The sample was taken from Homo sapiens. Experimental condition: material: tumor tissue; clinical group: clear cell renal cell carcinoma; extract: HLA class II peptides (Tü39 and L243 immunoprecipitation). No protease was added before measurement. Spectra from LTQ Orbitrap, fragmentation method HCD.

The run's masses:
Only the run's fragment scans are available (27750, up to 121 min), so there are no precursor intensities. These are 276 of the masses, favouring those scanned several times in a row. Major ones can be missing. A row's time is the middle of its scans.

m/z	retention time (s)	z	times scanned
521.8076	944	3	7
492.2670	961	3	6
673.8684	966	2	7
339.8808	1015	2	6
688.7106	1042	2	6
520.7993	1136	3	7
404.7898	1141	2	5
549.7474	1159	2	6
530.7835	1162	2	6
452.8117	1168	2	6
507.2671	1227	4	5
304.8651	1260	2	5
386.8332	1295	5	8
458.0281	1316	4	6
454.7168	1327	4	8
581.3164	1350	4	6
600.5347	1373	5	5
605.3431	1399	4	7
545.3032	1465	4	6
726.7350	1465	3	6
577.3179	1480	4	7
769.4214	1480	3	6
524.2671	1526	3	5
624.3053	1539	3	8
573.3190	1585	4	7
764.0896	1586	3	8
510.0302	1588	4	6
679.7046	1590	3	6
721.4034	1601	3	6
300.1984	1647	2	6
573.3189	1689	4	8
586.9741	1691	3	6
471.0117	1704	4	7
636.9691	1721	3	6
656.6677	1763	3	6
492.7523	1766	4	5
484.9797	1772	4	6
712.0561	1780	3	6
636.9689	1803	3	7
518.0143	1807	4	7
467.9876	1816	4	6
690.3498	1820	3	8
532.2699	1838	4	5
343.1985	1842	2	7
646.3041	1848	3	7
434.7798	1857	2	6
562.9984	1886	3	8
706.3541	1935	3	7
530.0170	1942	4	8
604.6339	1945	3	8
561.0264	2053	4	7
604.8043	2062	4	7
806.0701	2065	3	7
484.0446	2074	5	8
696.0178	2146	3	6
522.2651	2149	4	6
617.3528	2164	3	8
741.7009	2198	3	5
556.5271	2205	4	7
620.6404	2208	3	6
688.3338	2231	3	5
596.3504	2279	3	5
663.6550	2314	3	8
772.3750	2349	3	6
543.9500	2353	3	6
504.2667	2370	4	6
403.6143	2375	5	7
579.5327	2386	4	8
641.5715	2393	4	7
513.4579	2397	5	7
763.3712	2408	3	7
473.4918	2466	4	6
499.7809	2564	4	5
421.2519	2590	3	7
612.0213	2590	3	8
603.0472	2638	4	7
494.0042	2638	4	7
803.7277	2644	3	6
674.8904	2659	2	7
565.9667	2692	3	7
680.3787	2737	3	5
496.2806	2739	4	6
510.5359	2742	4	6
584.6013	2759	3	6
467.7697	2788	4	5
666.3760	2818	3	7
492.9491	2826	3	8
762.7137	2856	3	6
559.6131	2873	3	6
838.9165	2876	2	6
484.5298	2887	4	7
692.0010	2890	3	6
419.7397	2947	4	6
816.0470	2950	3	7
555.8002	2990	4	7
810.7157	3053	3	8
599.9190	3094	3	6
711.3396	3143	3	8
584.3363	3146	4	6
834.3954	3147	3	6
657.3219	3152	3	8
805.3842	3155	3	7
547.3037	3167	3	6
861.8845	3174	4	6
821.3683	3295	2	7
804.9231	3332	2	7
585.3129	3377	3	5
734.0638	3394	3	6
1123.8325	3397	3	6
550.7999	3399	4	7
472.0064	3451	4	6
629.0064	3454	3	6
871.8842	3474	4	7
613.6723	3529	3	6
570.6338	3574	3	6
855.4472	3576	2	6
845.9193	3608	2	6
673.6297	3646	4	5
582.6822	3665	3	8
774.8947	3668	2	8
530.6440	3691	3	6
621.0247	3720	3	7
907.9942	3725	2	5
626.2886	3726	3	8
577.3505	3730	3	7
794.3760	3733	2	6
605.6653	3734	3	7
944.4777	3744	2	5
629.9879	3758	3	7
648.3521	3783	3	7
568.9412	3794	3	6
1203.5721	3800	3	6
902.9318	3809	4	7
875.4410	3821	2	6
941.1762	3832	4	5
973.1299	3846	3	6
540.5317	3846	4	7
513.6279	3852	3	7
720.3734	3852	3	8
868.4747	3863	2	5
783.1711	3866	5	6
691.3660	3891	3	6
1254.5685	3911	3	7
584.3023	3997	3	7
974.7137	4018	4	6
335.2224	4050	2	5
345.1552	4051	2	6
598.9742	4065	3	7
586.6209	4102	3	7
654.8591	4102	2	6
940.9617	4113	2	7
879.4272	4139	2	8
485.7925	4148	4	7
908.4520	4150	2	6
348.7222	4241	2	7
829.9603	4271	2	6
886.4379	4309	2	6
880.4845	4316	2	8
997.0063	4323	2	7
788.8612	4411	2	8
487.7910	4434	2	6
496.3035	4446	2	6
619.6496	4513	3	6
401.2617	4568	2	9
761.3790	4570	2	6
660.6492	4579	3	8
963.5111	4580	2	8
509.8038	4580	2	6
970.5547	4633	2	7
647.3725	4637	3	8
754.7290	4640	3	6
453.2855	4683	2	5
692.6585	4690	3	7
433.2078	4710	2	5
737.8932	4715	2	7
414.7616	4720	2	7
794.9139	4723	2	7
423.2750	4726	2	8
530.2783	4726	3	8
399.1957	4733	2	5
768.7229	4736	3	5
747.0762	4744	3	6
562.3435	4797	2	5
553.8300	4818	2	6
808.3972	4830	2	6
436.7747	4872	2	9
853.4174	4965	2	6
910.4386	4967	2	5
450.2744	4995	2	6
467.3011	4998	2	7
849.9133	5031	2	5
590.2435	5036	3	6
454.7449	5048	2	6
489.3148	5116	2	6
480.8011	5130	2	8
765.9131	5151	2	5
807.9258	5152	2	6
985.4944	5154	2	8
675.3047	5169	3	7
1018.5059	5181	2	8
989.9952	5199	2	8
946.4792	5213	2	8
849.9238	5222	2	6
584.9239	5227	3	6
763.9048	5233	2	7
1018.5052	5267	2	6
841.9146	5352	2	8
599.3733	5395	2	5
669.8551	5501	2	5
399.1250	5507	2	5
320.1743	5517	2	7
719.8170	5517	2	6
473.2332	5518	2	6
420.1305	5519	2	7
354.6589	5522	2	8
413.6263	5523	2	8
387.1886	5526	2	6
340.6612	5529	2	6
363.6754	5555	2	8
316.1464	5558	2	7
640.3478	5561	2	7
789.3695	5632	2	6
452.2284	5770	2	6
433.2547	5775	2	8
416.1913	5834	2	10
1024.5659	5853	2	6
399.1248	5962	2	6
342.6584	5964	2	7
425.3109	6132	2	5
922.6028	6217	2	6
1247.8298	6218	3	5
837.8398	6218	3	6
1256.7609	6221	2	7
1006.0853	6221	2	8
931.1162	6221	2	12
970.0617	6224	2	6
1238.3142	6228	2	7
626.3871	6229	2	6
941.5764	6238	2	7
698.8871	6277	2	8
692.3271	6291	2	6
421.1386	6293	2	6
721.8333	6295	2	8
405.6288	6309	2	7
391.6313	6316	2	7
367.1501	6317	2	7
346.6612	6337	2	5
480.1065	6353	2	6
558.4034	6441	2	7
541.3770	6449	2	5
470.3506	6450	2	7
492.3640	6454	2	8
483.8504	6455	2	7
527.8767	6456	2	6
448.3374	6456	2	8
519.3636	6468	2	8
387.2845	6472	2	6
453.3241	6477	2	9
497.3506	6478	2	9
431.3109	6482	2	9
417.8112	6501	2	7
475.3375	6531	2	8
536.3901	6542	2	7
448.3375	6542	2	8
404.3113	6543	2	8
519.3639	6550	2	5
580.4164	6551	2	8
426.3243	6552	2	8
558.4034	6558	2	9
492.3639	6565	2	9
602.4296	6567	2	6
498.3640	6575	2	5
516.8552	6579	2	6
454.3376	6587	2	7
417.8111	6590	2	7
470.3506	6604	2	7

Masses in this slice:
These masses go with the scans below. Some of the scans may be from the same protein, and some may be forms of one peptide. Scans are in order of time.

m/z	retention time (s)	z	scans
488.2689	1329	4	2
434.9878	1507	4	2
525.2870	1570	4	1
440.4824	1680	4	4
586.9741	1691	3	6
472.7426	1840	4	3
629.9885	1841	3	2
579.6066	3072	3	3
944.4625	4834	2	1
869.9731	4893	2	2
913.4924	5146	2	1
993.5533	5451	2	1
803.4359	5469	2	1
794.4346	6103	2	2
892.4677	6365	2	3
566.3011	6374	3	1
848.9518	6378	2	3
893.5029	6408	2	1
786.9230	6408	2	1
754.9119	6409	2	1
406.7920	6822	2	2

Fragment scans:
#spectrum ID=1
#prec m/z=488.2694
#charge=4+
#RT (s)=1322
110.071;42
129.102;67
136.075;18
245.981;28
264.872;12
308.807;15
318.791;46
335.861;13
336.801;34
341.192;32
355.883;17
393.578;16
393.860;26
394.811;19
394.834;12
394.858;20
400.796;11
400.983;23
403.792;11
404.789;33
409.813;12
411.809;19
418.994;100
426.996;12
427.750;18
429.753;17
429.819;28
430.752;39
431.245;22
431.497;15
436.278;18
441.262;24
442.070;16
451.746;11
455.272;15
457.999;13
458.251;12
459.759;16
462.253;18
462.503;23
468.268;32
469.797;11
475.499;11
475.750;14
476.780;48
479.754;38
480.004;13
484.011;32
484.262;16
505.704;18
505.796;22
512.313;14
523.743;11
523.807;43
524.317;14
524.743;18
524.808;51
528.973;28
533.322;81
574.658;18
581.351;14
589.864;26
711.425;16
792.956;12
Sequences that fit: {"NNHYDKILAHSRIRGR": "99%"}
Protein: Periostin (POSTN, Q15063)
Annotation: y7++ 441.262, y8++ 476.780, y9++ 533.322, y9+++ 355.883, y10++ 589.864, y10+++ 393.578, y11+++ 436.278, y12++ 711.425, y13++ 792.956, y13+++ 528.973, y14+++ 574.658, y14++++ 431.245, y15++++ 459.759, y8-NH3++ 468.268, y9-H2O++ 524.317, y9-NH3++ 524.808, y10-NH3++ 581.351, prec-NH3++++ 484.011, imm H 110.071, imm Y 136.075, y14++++ M+1 431.497, prec-NH3++++ M+1 484.262

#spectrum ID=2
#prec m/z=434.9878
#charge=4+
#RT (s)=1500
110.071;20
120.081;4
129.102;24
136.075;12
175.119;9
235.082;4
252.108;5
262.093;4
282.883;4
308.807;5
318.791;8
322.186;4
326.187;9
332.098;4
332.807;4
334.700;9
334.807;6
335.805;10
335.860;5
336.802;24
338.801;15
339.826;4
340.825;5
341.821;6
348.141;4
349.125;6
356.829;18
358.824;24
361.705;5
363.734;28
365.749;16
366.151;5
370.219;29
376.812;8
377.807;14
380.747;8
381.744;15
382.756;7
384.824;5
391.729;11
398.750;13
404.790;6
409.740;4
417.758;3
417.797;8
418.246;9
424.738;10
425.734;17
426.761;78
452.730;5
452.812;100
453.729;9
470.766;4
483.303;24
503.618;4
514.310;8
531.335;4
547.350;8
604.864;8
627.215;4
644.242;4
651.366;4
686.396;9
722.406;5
Against scan 1, the neutral mass is about 213.13 Da lighter. Moved by the same mass, divided by the ion's charge: scan 1's y7++ to 334.700 (y5++ here), y8++ to 370.219 (y6++ here), y9++ to 426.761 (y7++ here), y10++ to 483.303 (y8++ here), y12++ to 604.864 (y10++ here).
Sequences that fit: {"NNHYDKILAHSRIR": "99%"}
Protein: Periostin (POSTN, Q15063)
Annotation: y1+ 175.119, y4+ 531.335, y5++ 334.700, y6++ 370.219, y7++ 426.761, y8++ 483.303, y9++ 547.350, y10++ 604.864, y11++ 686.396, y12+++ 503.618, b3+ 366.151, b5+ 644.242, y4-NH3+ 514.310, y5-NH3+ 651.366, y5-NH3++ 326.187, y6-NH3+ 722.406, y6-NH3++ 361.705, y7-H2O++ 417.758, y7-NH3++ 418.246, b3-H2O+ 348.141, b3-NH3+ 349.125, b5-NH3+ 627.215, internal LAH 322.186, imm H 110.071, imm Y 136.075

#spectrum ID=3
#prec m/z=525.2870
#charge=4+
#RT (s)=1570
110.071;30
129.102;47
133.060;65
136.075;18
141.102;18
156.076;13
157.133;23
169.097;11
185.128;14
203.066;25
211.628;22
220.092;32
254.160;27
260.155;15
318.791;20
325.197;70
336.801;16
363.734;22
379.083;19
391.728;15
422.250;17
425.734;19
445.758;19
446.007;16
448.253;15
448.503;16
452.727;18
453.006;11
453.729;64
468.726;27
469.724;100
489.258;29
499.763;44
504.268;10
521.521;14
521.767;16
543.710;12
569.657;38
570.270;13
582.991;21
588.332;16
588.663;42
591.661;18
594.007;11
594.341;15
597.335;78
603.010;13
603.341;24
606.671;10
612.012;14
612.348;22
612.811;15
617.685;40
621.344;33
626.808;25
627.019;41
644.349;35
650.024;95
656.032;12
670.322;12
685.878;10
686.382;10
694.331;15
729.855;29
Sequences that fit: no reliable match

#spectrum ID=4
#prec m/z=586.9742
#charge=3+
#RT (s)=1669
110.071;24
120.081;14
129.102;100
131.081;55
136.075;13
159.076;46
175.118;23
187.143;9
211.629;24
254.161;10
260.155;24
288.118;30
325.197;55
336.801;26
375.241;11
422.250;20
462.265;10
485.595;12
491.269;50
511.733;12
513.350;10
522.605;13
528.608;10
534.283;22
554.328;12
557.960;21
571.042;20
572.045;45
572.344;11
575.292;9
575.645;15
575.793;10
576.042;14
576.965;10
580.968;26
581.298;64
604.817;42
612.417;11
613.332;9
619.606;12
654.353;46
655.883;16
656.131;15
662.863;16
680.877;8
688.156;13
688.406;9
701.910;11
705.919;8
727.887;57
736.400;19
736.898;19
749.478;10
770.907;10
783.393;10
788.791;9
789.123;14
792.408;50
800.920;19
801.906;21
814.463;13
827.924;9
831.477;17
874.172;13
Sequences that fit: {"SAEFVCKRGYRLSSR": "90%"}
Protein: Complement factor H-related protein 1 (CFHR1, Q03591)
Annotation: y1+ 175.118, y4+ 462.265, y10++ 613.332, y11++ 662.863, y12++ 736.400, y12+++ 491.269, y13++ 800.920, y13+++ 534.283, y14+++ 557.960, b2+ 159.076, b3+ 288.118, y10-NH3++ 604.817, y11-NH3++ 654.353, y12-NH3++ 727.887, y13-NH3++ 792.408, y14-NH3++ 827.924, a2+ 131.081, prec-H2O+++ 580.968, prec-NH3+++ 581.298, imm F 120.081, imm Y 136.075, y12++ M+1 736.898

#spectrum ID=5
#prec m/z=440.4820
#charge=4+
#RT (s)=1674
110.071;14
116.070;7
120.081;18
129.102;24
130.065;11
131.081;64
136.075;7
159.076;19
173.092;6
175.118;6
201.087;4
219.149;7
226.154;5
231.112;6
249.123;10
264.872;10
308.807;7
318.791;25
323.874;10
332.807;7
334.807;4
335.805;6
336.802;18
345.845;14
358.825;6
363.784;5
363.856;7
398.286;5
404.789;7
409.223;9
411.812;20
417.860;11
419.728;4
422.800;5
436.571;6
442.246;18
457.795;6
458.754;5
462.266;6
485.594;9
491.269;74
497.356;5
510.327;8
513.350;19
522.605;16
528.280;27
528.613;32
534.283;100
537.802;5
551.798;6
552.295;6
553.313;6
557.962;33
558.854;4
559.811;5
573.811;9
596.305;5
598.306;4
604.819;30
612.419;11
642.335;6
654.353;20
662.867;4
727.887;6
The same neutral mass as scan 4, at another charge and at about the same time. Recurring here: that scan's b2+, y1+, y4+, y11++, y12+++, y13+++ and y14+++.
Sequences that fit: {"SAEFVCKRGYRLSSR": "99%"}
Protein: Complement factor H-related protein 1 (CFHR1, Q03591)
Annotation: y1+ 175.118, y4+ 462.266, y7++ 419.728, y10+++ 409.223, y11++ 662.867, y11+++ 442.246, y12+++ 491.269, y13+++ 534.283, y14+++ 557.962, b2+ 159.076, y9-NH3++ 553.313, y10-NH3++ 604.819, y11-NH3++ 654.353, y12-NH3++ 727.887, a2+ 131.081, internal AE-CO 173.092, internal AE 201.087, imm F 120.081, imm Y 136.075

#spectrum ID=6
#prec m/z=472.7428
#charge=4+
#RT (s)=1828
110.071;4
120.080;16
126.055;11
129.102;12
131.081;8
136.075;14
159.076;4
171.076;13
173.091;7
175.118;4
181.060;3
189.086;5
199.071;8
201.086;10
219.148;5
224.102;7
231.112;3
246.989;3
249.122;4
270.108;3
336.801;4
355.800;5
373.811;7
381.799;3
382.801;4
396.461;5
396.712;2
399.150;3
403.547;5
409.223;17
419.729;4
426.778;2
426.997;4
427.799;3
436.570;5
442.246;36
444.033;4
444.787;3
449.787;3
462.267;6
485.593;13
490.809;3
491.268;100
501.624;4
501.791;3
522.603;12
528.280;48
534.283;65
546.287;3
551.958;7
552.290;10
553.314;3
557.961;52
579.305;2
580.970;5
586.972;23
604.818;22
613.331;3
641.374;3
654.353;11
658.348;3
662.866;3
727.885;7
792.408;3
Against scan 4, this peptide measures about 129.04 Da heavier. The peaks in common include that scan's y1+, y4+, y10++, y11++, y12+++, y13+++ and y14+++.
Sequences that fit: {"ESAEFVCKRGYRLSSR": "99%"}
Protein: Complement factor H-related protein 1 (CFHR1, Q03591)
Annotation: y1+ 175.118, y4+ 462.267, y7++ 419.729, y10++ 613.331, y10+++ 409.223, y11++ 662.866, y11+++ 442.246, y12+++ 491.268, y13+++ 534.283, y14+++ 557.961, y15+++ 586.972, y9-NH3++ 553.314, y10-NH3++ 604.818, y11-NH3++ 654.353, y12-NH3++ 727.885, y13-NH3++ 792.408, b2-H2O+ 199.071, b3-H2O+ 270.108, b4-H2O+ 399.150, a2+ 189.086, internal SA-CO 131.081, internal SA 159.076, internal AE-CO 173.091, internal AE 201.086, imm F 120.080, imm Y 136.075

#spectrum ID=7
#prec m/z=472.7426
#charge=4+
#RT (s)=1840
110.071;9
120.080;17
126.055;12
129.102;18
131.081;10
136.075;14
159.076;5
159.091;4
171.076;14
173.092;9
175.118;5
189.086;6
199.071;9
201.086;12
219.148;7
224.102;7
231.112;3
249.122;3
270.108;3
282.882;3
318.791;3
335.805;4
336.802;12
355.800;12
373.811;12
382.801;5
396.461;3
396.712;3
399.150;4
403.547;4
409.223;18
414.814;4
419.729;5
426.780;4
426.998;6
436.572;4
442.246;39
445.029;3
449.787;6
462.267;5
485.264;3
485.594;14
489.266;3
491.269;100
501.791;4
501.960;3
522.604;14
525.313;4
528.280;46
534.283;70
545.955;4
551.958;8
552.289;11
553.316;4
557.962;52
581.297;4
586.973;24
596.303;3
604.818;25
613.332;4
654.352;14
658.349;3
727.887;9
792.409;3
The same precursor as scan 6 and at about the same time. Shared peaks include scan 6's y7++, y10++, y10+++, y11+++, y12+++, y13+++, y14+++ and y15+++.
Sequences that fit: {"ESAEFVCKRGYRLSSR": "99%"}
Protein: Complement factor H-related protein 1 (CFHR1, Q03591)
Annotation: y1+ 175.118, y4+ 462.267, y7++ 419.729, y10++ 613.332, y10+++ 409.223, y11+++ 442.246, y12+++ 491.269, y13+++ 534.283, y14+++ 557.962, y15+++ 586.973, y8-NH3++ 489.266, y9-NH3++ 553.316, y10-NH3++ 604.818, y11-NH3++ 654.352, y12-NH3++ 727.887, y13-NH3++ 792.409, b2-H2O+ 199.071, b3-H2O+ 270.108, b4-H2O+ 399.150, a2+ 189.086, internal SA-CO 131.081, internal SA 159.076, internal AE-CO 173.092, internal AE 201.086, imm F 120.080, imm Y 136.075

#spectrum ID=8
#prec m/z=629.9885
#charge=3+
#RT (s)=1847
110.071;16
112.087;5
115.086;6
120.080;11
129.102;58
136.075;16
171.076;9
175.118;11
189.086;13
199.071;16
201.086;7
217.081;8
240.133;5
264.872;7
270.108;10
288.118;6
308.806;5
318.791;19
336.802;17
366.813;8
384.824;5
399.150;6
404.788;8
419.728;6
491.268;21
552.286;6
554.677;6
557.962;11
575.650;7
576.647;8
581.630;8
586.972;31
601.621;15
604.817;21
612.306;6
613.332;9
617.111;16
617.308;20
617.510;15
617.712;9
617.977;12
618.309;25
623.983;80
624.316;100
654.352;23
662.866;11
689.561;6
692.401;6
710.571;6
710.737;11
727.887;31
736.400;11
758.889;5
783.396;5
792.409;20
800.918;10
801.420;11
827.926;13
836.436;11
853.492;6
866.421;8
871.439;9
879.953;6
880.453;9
The same neutral mass as scan 6, at another charge and at about the same time. The peaks in common include scan 6's y1+, y7++, y10++, y11++, y14+++ and y15+++.
Sequences that fit: {"ESAEFVCKRGYRLSSR": "99%"}
Protein: Complement factor H-related protein 1 (CFHR1, Q03591)
Annotation: y1+ 175.118, y7++ 419.728, y10++ 613.332, y11++ 662.866, y12++ 736.400, y13++ 800.918, y14++ 836.436, y14+++ 557.962, y15++ 879.953, y15+++ 586.972, b2+ 217.081, b3+ 288.118, y10-NH3++ 604.817, y11-NH3++ 654.352, y12-NH3++ 727.887, y13-NH3++ 792.409, y14-NH3++ 827.926, y15-NH3++ 871.439, b2-H2O+ 199.071, b3-H2O+ 270.108, b4-H2O+ 399.150, a2+ 189.086, prec-H2O+++ 623.983, prec-NH3+++ 624.316, internal AE 201.086, imm R-NH3 112.087, imm F 120.080, imm Y 136.075, y13++ M+1 801.420, y15++ M+1 880.453

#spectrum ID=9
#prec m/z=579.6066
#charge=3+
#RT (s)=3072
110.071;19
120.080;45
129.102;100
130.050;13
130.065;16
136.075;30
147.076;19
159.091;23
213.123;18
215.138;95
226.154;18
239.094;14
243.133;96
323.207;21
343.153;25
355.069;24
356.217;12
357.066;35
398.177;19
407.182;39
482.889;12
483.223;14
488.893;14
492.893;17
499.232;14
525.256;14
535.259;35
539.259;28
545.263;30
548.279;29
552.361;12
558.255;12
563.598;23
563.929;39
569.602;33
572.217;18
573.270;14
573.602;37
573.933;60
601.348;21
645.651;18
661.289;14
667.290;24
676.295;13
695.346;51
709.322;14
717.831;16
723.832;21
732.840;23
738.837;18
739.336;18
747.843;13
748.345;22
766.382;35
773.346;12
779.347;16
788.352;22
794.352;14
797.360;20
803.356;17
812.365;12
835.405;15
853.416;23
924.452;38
Sequences that fit: unknown

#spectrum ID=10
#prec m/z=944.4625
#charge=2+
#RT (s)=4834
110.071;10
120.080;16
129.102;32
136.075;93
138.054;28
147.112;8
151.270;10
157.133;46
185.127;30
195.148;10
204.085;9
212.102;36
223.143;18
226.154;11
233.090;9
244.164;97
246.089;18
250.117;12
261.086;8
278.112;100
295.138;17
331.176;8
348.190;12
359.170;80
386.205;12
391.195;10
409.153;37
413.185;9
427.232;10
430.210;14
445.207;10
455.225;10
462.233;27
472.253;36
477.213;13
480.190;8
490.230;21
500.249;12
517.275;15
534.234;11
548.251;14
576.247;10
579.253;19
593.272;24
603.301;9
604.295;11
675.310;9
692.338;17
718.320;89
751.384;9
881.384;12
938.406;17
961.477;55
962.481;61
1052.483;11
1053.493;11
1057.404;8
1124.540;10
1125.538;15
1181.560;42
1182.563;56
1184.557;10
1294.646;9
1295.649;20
Sequences that fit: {"YNMLGGKYQGTILSIDD": "30%"}
Protein: Desmoglein-1 (DSG1, Q02413), a common contaminant, if the peptide is right
Annotation: y9+ 961.477, y10+ 1124.540, b2+ 278.112, b3+ 409.153, b5+ 579.253, b2-NH3+ 261.086, b10-NH3++ 548.251, a2+ 250.117, internal NML 359.170, imm Y 136.075, y9+ M+1 962.481

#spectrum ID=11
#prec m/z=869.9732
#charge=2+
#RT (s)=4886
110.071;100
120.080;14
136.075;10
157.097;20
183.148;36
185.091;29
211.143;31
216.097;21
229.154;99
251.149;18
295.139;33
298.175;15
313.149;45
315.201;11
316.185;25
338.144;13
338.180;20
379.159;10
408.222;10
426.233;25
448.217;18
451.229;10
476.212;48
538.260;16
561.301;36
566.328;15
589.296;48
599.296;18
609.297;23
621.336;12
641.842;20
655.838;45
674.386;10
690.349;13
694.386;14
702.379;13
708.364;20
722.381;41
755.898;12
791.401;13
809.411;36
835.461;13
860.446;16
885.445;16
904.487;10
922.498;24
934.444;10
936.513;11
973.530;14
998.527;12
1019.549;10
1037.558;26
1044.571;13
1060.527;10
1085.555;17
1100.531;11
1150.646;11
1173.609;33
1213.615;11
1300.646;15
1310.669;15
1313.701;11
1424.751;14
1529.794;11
Sequences that fit: {"LPSQYITGLAEHLSPL": "95%"}
Protein: Lysosomal alpha-glucosidase (GAA, P10253)
Annotation: y2+ 229.154, y3+ 316.185, y5+ 566.328, y9+ 936.513, y10+ 1037.558, y11+ 1150.646, y12+ 1313.701, b2+ 211.143, b3+ 298.175, b4+ 426.233, b5+ 589.296, b6+ 702.379, b8+ 860.446, b9+ 973.530, b10+ 1044.571, b11+ 1173.609, b12+ 1310.669, b12++ 655.838, b14++ 755.898, y10-H2O+ 1019.549, b4-H2O+ 408.222, a2+ 183.148, a5+ 561.301, a6+ 674.386, internal PS-CO 157.097, internal PS 185.091, internal SQ 216.097, internal HL 251.149, internal PSQ-H2O 295.139, internal PSQ 313.149, internal AEH 338.144, internal HLS 338.180, internal SQY 379.159, internal LAEH 451.229, internal PSQY 476.212, imm H 110.071, imm Y 136.075

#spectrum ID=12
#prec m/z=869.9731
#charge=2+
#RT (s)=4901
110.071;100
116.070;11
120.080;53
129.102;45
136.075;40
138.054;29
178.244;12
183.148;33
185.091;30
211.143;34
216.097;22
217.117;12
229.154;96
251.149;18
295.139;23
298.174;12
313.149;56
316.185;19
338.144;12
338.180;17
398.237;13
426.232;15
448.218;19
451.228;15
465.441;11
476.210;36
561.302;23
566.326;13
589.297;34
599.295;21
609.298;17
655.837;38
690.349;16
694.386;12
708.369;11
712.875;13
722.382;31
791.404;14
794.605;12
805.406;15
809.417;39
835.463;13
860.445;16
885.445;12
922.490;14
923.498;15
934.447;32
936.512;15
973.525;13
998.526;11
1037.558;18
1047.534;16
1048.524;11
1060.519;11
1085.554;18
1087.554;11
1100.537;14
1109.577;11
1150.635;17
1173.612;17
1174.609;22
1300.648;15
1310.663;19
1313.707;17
Same precursor as scan 11 and at about the same time. Shared peaks include scan 11's b12++, y2+, y3+, y5+, y9+, y10+, y11+ and y12+.
Sequences that fit: {"LPSQYITGLAEHLSPL": "99%"}
Protein: Lysosomal alpha-glucosidase (GAA, P10253)
Annotation: y2+ 229.154, y3+ 316.185, y5+ 566.326, y9+ 936.512, y10+ 1037.558, y11+ 1150.635, y12+ 1313.707, b2+ 211.143, b3+ 298.174, b4+ 426.232, b5+ 589.297, b8+ 860.445, b9+ 973.525, b11+ 1173.612, b12+ 1310.663, b12++ 655.837, y13-NH3++ 712.875, a2+ 183.148, a4+ 398.237, a5+ 561.302, internal PS 185.091, internal SQ 216.097, internal HL 251.149, internal PSQ-H2O 295.139, internal PSQ 313.149, internal AEH 338.144, internal HLS 338.180, internal LAEH 451.228, internal PSQY 476.210, imm H 110.071, imm Y 136.075, b11+ M+1 1174.609

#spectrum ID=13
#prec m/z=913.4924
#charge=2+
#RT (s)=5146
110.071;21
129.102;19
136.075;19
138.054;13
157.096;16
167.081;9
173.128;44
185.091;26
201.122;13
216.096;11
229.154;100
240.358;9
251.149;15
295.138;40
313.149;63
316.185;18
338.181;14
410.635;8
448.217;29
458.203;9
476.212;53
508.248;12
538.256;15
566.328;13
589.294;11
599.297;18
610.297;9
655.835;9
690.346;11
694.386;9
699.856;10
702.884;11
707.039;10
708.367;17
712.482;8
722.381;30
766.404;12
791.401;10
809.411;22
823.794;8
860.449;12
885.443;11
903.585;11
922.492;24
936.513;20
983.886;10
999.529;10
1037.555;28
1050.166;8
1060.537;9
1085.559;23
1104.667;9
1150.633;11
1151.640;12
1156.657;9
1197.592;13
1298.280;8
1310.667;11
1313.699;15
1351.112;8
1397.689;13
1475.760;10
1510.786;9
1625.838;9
Relative to scan 11, the neutral mass is about 87.04 Da heavier. The peaks in common include that scan's y2+, y3+, y5+, y9+, y10+, y11+ and y12+. Shifted by that mass: scan 11's b12+ to 1397.689 (b13+ here).
Sequences that fit: {"SLPSQYITGLAEHLSPL": "99%"}
Protein: Lysosomal alpha-glucosidase (GAA, P10253)
Annotation: y2+ 229.154, y3+ 316.185, y5+ 566.328, y7+ 766.404, y9+ 936.513, y10+ 1037.555, y11+ 1150.633, y12+ 1313.699, y15+ 1625.838, b2+ 201.122, b13+ 1397.689, b14+ 1510.786, b13-H2O++ 690.346, a2+ 173.128, internal PSQ-H2O 295.138, internal PSQ 313.149, internal HLS 338.181, internal PSQY 476.212, internal PSQYI 589.294, imm H 110.071, imm Y 136.075, y11+ M+1 1151.640

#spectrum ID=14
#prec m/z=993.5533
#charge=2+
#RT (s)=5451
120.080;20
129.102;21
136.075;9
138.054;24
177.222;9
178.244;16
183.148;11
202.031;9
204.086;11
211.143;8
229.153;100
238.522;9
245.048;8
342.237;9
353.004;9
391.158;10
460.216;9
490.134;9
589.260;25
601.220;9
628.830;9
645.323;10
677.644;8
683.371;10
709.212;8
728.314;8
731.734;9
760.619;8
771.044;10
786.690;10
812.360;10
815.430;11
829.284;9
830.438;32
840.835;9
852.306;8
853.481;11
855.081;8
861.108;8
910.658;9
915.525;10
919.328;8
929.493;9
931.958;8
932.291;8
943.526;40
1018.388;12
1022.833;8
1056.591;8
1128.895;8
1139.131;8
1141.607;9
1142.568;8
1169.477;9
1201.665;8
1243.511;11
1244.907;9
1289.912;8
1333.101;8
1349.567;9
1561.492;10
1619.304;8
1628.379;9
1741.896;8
Sequences that fit: {"LPTKNEFIPTNFEILPL": "90%"}
Protein: Insulin-degrading enzyme (IDE, P14735)
Annotation: y2+ 229.153, y3+ 342.237, b2+ 211.143, b6+ 683.371, b7+ 830.438, b8+ 943.526, b10+ 1141.607, y8-NH3+ 929.493, a2+ 183.148, a8+ 915.525, internal NEF 391.158, internal PTNF 460.216, internal PTNFE 589.260, imm F 120.080

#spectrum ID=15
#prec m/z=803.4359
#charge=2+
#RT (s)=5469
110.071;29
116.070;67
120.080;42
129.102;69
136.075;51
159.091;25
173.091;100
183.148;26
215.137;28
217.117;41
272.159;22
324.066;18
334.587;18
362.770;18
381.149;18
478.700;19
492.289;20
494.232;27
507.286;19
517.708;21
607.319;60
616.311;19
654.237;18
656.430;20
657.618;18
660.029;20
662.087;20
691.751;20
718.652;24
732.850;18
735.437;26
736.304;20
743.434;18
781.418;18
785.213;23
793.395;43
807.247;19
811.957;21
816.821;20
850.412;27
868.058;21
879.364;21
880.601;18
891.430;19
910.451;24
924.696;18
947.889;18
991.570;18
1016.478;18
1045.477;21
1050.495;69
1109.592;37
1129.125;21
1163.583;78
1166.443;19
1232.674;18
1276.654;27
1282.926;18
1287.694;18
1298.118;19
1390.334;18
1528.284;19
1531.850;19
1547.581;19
Sequences that fit: {"DHQLLWGEALLITP": "99%"}
Protein: Lysosomal alpha-glucosidase (GAA, P10253)
Annotation: y1+ 116.070, y2+ 217.117, b3+ 381.149, b4+ 494.232, b5+ 607.319, b6+ 793.395, b7+ 850.412, b9+ 1050.495, b10+ 1163.583, b11+ 1276.654, internal HQLL 492.289, imm H 110.071, imm W 159.091

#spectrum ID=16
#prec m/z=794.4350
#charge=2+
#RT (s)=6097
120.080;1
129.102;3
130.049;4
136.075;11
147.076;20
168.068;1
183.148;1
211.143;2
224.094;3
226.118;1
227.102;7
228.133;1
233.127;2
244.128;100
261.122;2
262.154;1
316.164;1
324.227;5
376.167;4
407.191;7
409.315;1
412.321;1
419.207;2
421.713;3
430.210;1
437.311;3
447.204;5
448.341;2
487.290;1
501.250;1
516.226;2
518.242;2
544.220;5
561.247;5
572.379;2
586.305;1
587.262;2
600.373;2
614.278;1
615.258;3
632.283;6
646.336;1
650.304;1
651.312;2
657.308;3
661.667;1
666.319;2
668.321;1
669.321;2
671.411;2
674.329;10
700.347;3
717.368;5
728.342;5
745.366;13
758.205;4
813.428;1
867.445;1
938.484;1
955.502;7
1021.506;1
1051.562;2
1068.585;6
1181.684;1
Sequences that fit: {"APFMANIPLLLYPQ": "99%"}
Protein: Prosaposin (PSAP, P07602)
Annotation: y1+ 147.076, y2+ 244.128, y3+ 407.191, b3+ 316.164, b4+ 447.204, b5+ 518.242, b6+ 632.283, b7+ 745.366, b9+ 955.502, b10+ 1068.585, y1-NH3+ 130.049, y2-H2O+ 226.118, y2-NH3+ 227.102, b6-H2O+ 614.278, b6-NH3+ 615.258, b7-NH3+ 728.342, b9-NH3+ 938.484, b10-NH3+ 1051.562, a4+ 419.207, a7+ 717.368, internal IP-CO 183.148, internal IP 211.143, internal NI 228.133, internal YP-CO 233.127, internal YP 261.122, internal IPL 324.227, internal PFM 376.167, internal MANI 430.210, internal IPLL 437.311, internal LLYP 487.290, internal PFMAN 561.247, internal PLLLY 600.373, internal PFMANI 674.329, imm F 120.080, imm Y 136.075

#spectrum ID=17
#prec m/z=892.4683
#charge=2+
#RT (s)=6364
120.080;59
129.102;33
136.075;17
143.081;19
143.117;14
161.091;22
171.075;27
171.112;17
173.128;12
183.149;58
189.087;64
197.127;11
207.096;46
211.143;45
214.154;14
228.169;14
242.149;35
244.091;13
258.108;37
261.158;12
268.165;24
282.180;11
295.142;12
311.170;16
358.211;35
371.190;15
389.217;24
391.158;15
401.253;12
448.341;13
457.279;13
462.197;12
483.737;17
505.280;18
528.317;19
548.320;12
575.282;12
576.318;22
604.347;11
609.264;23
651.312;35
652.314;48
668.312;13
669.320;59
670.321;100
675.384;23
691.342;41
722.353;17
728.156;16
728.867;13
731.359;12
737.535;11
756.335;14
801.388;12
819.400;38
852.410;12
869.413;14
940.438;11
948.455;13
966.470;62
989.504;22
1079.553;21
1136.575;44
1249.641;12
Sequences that fit: {"VAPLFFADQFLQLSTS": "99%"}
Protein: Lysosomal alpha-glucosidase (GAA, P10253)
Annotation: y2+ 207.096, b2+ 171.112, b3+ 268.165, b5+ 528.317, b6+ 675.384, b9+ 989.504, b10+ 1136.575, y2-H2O+ 189.087, a2+ 143.117, internal APL 282.180, internal PLF 358.211, internal QFL 389.217, internal DQF 391.158, internal FADQ 462.197, internal PLFF 505.280, internal PLFFA 576.318, internal PLFFAD 691.342, imm F 120.080

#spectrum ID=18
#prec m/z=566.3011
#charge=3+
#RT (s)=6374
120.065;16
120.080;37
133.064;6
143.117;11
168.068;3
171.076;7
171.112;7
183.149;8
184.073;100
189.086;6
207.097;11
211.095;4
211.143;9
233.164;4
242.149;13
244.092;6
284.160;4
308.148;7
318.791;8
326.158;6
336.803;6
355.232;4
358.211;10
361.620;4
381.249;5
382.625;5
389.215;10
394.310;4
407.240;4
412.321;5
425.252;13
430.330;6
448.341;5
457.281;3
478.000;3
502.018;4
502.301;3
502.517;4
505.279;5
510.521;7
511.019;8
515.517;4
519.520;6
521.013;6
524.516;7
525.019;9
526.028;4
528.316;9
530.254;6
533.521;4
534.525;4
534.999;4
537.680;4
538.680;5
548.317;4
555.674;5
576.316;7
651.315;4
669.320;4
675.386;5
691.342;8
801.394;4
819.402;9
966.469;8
Relative to scan 17, this peptide measures about 87.04 Da lighter. Recurring here: scan 17's b2+, b5+ and b6+.
Sequences that fit: {"VAPLFFADQFLQLST": "90%"}
Protein: Lysosomal alpha-glucosidase (GAA, P10253)
Annotation: y1+ 120.065, y2+ 207.097, b2+ 171.112, b4+ 381.249, b5+ 528.316, b6+ 675.386, y2-H2O+ 189.086, a2+ 143.117, internal LQL 355.232, internal PLF 358.211, internal QFL 389.215, internal FLQL 502.301, internal PLFF 505.279, internal PLFFA 576.316, internal PLFFAD 691.342, imm F 120.080

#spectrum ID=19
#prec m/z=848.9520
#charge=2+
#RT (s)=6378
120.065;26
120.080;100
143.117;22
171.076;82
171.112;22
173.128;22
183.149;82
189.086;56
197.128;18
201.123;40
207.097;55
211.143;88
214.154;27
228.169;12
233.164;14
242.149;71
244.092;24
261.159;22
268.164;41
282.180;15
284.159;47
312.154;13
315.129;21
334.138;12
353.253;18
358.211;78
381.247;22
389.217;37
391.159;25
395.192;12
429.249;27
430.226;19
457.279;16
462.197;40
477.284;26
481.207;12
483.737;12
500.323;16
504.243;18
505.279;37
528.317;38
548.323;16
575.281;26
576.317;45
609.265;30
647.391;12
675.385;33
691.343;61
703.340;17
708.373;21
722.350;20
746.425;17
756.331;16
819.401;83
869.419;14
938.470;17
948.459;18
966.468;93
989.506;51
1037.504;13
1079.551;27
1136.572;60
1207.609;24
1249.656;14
Same neutral mass as scan 18, in a different charge state and at about the same time. Shared peaks include scan 18's b2+, b4+, b5+, b6+, y1+ and y2+.
Sequences that fit: {"VAPLFFADQFLQLST": "99%"}
Protein: Lysosomal alpha-glucosidase (GAA, P10253)
Annotation: y1+ 120.065, y2+ 207.097, b2+ 171.112, b3+ 268.164, b4+ 381.247, b5+ 528.317, b6+ 675.385, b7+ 746.425, b9+ 989.506, b10+ 1136.572, b11+ 1249.656, y2-H2O+ 189.086, y4-H2O+ 430.226, a2+ 143.117, a4+ 353.253, a5+ 500.323, a6+ 647.391, internal APL 282.180, internal ADQ 315.129, internal FAD 334.138, internal PLF 358.211, internal QFL 389.217, internal DQF 391.159, internal APLF 429.249, internal FADQ 462.197, internal FFAD 481.207, internal DQFL 504.243, internal PLFF 505.279, internal PLFFA 576.317, internal PLFFAD 691.343, imm F 120.080

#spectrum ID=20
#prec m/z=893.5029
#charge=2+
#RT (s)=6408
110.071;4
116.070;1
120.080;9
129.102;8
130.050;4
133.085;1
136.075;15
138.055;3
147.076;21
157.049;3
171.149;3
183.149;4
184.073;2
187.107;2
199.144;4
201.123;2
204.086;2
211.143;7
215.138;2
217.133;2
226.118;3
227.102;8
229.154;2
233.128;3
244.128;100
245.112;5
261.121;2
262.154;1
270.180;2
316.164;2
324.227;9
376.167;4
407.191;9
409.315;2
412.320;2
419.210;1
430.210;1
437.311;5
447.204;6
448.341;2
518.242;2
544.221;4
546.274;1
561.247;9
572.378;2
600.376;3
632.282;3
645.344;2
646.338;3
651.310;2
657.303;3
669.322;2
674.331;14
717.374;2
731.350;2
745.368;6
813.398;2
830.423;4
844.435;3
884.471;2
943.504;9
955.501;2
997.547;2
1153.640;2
Against scan 16, the neutral mass is about 198.14 Da heavier. Recurring here: that scan's y1+, y2+ and y3+. Shifted by that mass: scan 16's b4+ to 645.344 (b6+ here), b6+ to 830.423 (b8+ here), b7+ to 943.504 (b9+ here), b9+ to 1153.640 (b11+ here).
Sequences that fit: {"VVAPFMANIPLLLYPQ": "99%"}
Protein: Prosaposin (PSAP, P07602)
Annotation: y1+ 147.076, y2+ 244.128, y3+ 407.191, b2+ 199.144, b3+ 270.180, b6+ 645.344, b8+ 830.423, b9+ 943.504, b11+ 1153.640, y1-NH3+ 130.050, y2-H2O+ 226.118, y2-NH3+ 227.102, b8-NH3+ 813.398, a2+ 171.149, internal IP-CO 183.149, internal IP 211.143, internal YP-CO 233.128, internal YP 261.121, internal APF 316.164, internal IPL 324.227, internal PFM 376.167, internal MANI 430.210, internal IPLL 437.311, internal APFM 447.204, internal PFMAN 561.247, internal PLLLY 600.376, internal PFMANI 674.331, imm F 120.080, imm Y 136.075

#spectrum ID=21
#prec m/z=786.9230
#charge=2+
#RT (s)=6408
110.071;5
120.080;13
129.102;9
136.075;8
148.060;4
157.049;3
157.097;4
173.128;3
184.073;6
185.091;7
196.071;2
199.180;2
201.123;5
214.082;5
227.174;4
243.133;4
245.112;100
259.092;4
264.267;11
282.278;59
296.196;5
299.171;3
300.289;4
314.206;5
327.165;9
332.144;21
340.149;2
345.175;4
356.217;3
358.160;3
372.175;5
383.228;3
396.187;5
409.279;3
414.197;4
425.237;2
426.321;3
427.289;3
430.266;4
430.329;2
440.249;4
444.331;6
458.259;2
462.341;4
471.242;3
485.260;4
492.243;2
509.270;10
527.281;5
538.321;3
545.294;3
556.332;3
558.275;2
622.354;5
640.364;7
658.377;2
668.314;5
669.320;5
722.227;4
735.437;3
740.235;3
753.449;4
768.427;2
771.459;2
Sequences that fit: {"GSSILSILLEEVSPE": "99%"}
Protein: Prosaposin (PSAP, P07602)
Annotation: y1+ 148.060, y2+ 245.112, y3+ 332.144, b4+ 345.175, b5+ 458.259, b6+ 545.294, b7+ 658.377, b8+ 771.459, b3-H2O+ 214.082, b4-H2O+ 327.165, b5-H2O+ 440.249, b6-H2O+ 527.281, b7-H2O+ 640.364, b8-H2O+ 753.449, a5+ 430.266, internal SIL-H2O 296.196, internal SIL 314.206, internal EEV-H2O 340.149, internal LLE 356.217, internal EEV 358.160, internal LEE 372.175, internal ILSI 427.289, internal LEEV 471.242, internal LLEE 485.260

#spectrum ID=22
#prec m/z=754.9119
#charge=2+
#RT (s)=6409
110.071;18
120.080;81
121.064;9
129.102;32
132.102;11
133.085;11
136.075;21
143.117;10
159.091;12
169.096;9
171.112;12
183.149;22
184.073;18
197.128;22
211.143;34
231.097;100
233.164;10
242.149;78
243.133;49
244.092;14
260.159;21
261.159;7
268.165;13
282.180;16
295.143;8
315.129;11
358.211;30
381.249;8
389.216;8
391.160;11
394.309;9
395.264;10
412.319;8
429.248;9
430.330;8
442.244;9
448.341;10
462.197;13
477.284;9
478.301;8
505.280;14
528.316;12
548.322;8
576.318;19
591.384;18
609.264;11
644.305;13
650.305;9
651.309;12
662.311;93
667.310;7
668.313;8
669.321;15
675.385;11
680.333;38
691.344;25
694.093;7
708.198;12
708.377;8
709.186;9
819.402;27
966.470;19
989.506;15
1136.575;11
Against scan 18, this peptide measures about 188.07 Da lighter. Recurring here: that scan's b2+, b4+, b5+ and b6+.
Sequences that fit: {"VAPLFFADQFLQL": "99%"}
Protein: Lysosomal alpha-glucosidase (GAA, P10253)
Annotation: y1+ 132.102, y2+ 260.159, b2+ 171.112, b3+ 268.165, b4+ 381.249, b5+ 528.316, b6+ 675.385, b9+ 989.506, b10+ 1136.575, y2-H2O+ 242.149, y2-NH3+ 243.133, a2+ 143.117, internal APL 282.180, internal ADQ 315.129, internal PLF 358.211, internal QFL 389.216, internal DQF 391.160, internal APLF 429.248, internal FADQ 462.197, internal PLFF 505.280, internal PLFFA 576.318, internal PLFFAD 691.344, imm F 120.080

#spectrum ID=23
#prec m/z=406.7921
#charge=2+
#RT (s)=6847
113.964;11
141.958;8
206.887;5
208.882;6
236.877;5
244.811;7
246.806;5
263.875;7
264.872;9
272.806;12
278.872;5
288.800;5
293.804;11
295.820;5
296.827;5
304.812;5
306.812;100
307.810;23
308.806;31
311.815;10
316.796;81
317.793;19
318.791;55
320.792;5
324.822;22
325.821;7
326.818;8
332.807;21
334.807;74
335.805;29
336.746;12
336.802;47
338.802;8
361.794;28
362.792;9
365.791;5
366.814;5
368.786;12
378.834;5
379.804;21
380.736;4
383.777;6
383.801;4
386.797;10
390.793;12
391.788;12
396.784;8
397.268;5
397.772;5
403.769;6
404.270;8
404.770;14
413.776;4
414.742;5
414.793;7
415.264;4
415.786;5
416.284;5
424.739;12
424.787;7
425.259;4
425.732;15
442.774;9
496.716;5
Sequences that fit: unassigned

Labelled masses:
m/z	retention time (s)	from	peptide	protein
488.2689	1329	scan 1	NNHYDKILAHSRIRGR	POSTN
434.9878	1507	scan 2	NNHYDKILAHSRIR	POSTN
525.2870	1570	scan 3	unlabelled	-
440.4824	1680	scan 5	SAEFVCKRGYRLSSR	CFHR1
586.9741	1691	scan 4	SAEFVCKRGYRLSSR	CFHR1
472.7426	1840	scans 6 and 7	ESAEFVCKRGYRLSSR	CFHR1
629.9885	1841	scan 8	ESAEFVCKRGYRLSSR	CFHR1
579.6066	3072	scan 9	unlabelled	-
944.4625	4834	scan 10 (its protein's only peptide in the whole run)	YNMLGGKYQGTILSIDD (only a guess)	DSG1, a contaminant, if the peptide is right (rests on one peptide)
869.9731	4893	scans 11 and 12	LPSQYITGLAEHLSPL	GAA
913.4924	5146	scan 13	SLPSQYITGLAEHLSPL	GAA
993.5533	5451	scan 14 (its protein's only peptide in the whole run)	LPTKNEFIPTNFEILPL	IDE (rests on one peptide)
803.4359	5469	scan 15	DHQLLWGEALLITP	GAA
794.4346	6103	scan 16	APFMANIPLLLYPQ	PSAP
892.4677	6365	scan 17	VAPLFFADQFLQLSTS	GAA
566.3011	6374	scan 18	VAPLFFADQFLQLST	GAA
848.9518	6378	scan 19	VAPLFFADQFLQLST	GAA
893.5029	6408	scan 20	VVAPFMANIPLLLYPQ	PSAP
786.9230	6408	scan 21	GSSILSILLEEVSPE	PSAP
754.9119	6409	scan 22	VAPLFFADQFLQL	GAA
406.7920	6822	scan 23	unlabelled	-

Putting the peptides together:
- Scans 1 and 2: 2 peptides of Periostin (POSTN, Q15063). These scans cover residues 22-37 of its 836 residues.
- Scans 4, 5, 6, 7 and 8: 2 peptides of Complement factor H-related protein 1 (CFHR1, Q03591). These scans cover residues 294-309 of its 330 residues.
- Scans 11, 12, 13, 15, 17, 18, 19 and 22: 6 peptides of Lysosomal alpha-glucosidase (GAA, P10253). These scans cover residues 236-267 and 741-754 of its 952 residues.
- Scans 16, 20 and 21: 3 peptides of Prosaposin (PSAP, P07602). These scans cover residues 167-182 and 365-379 of its 524 residues.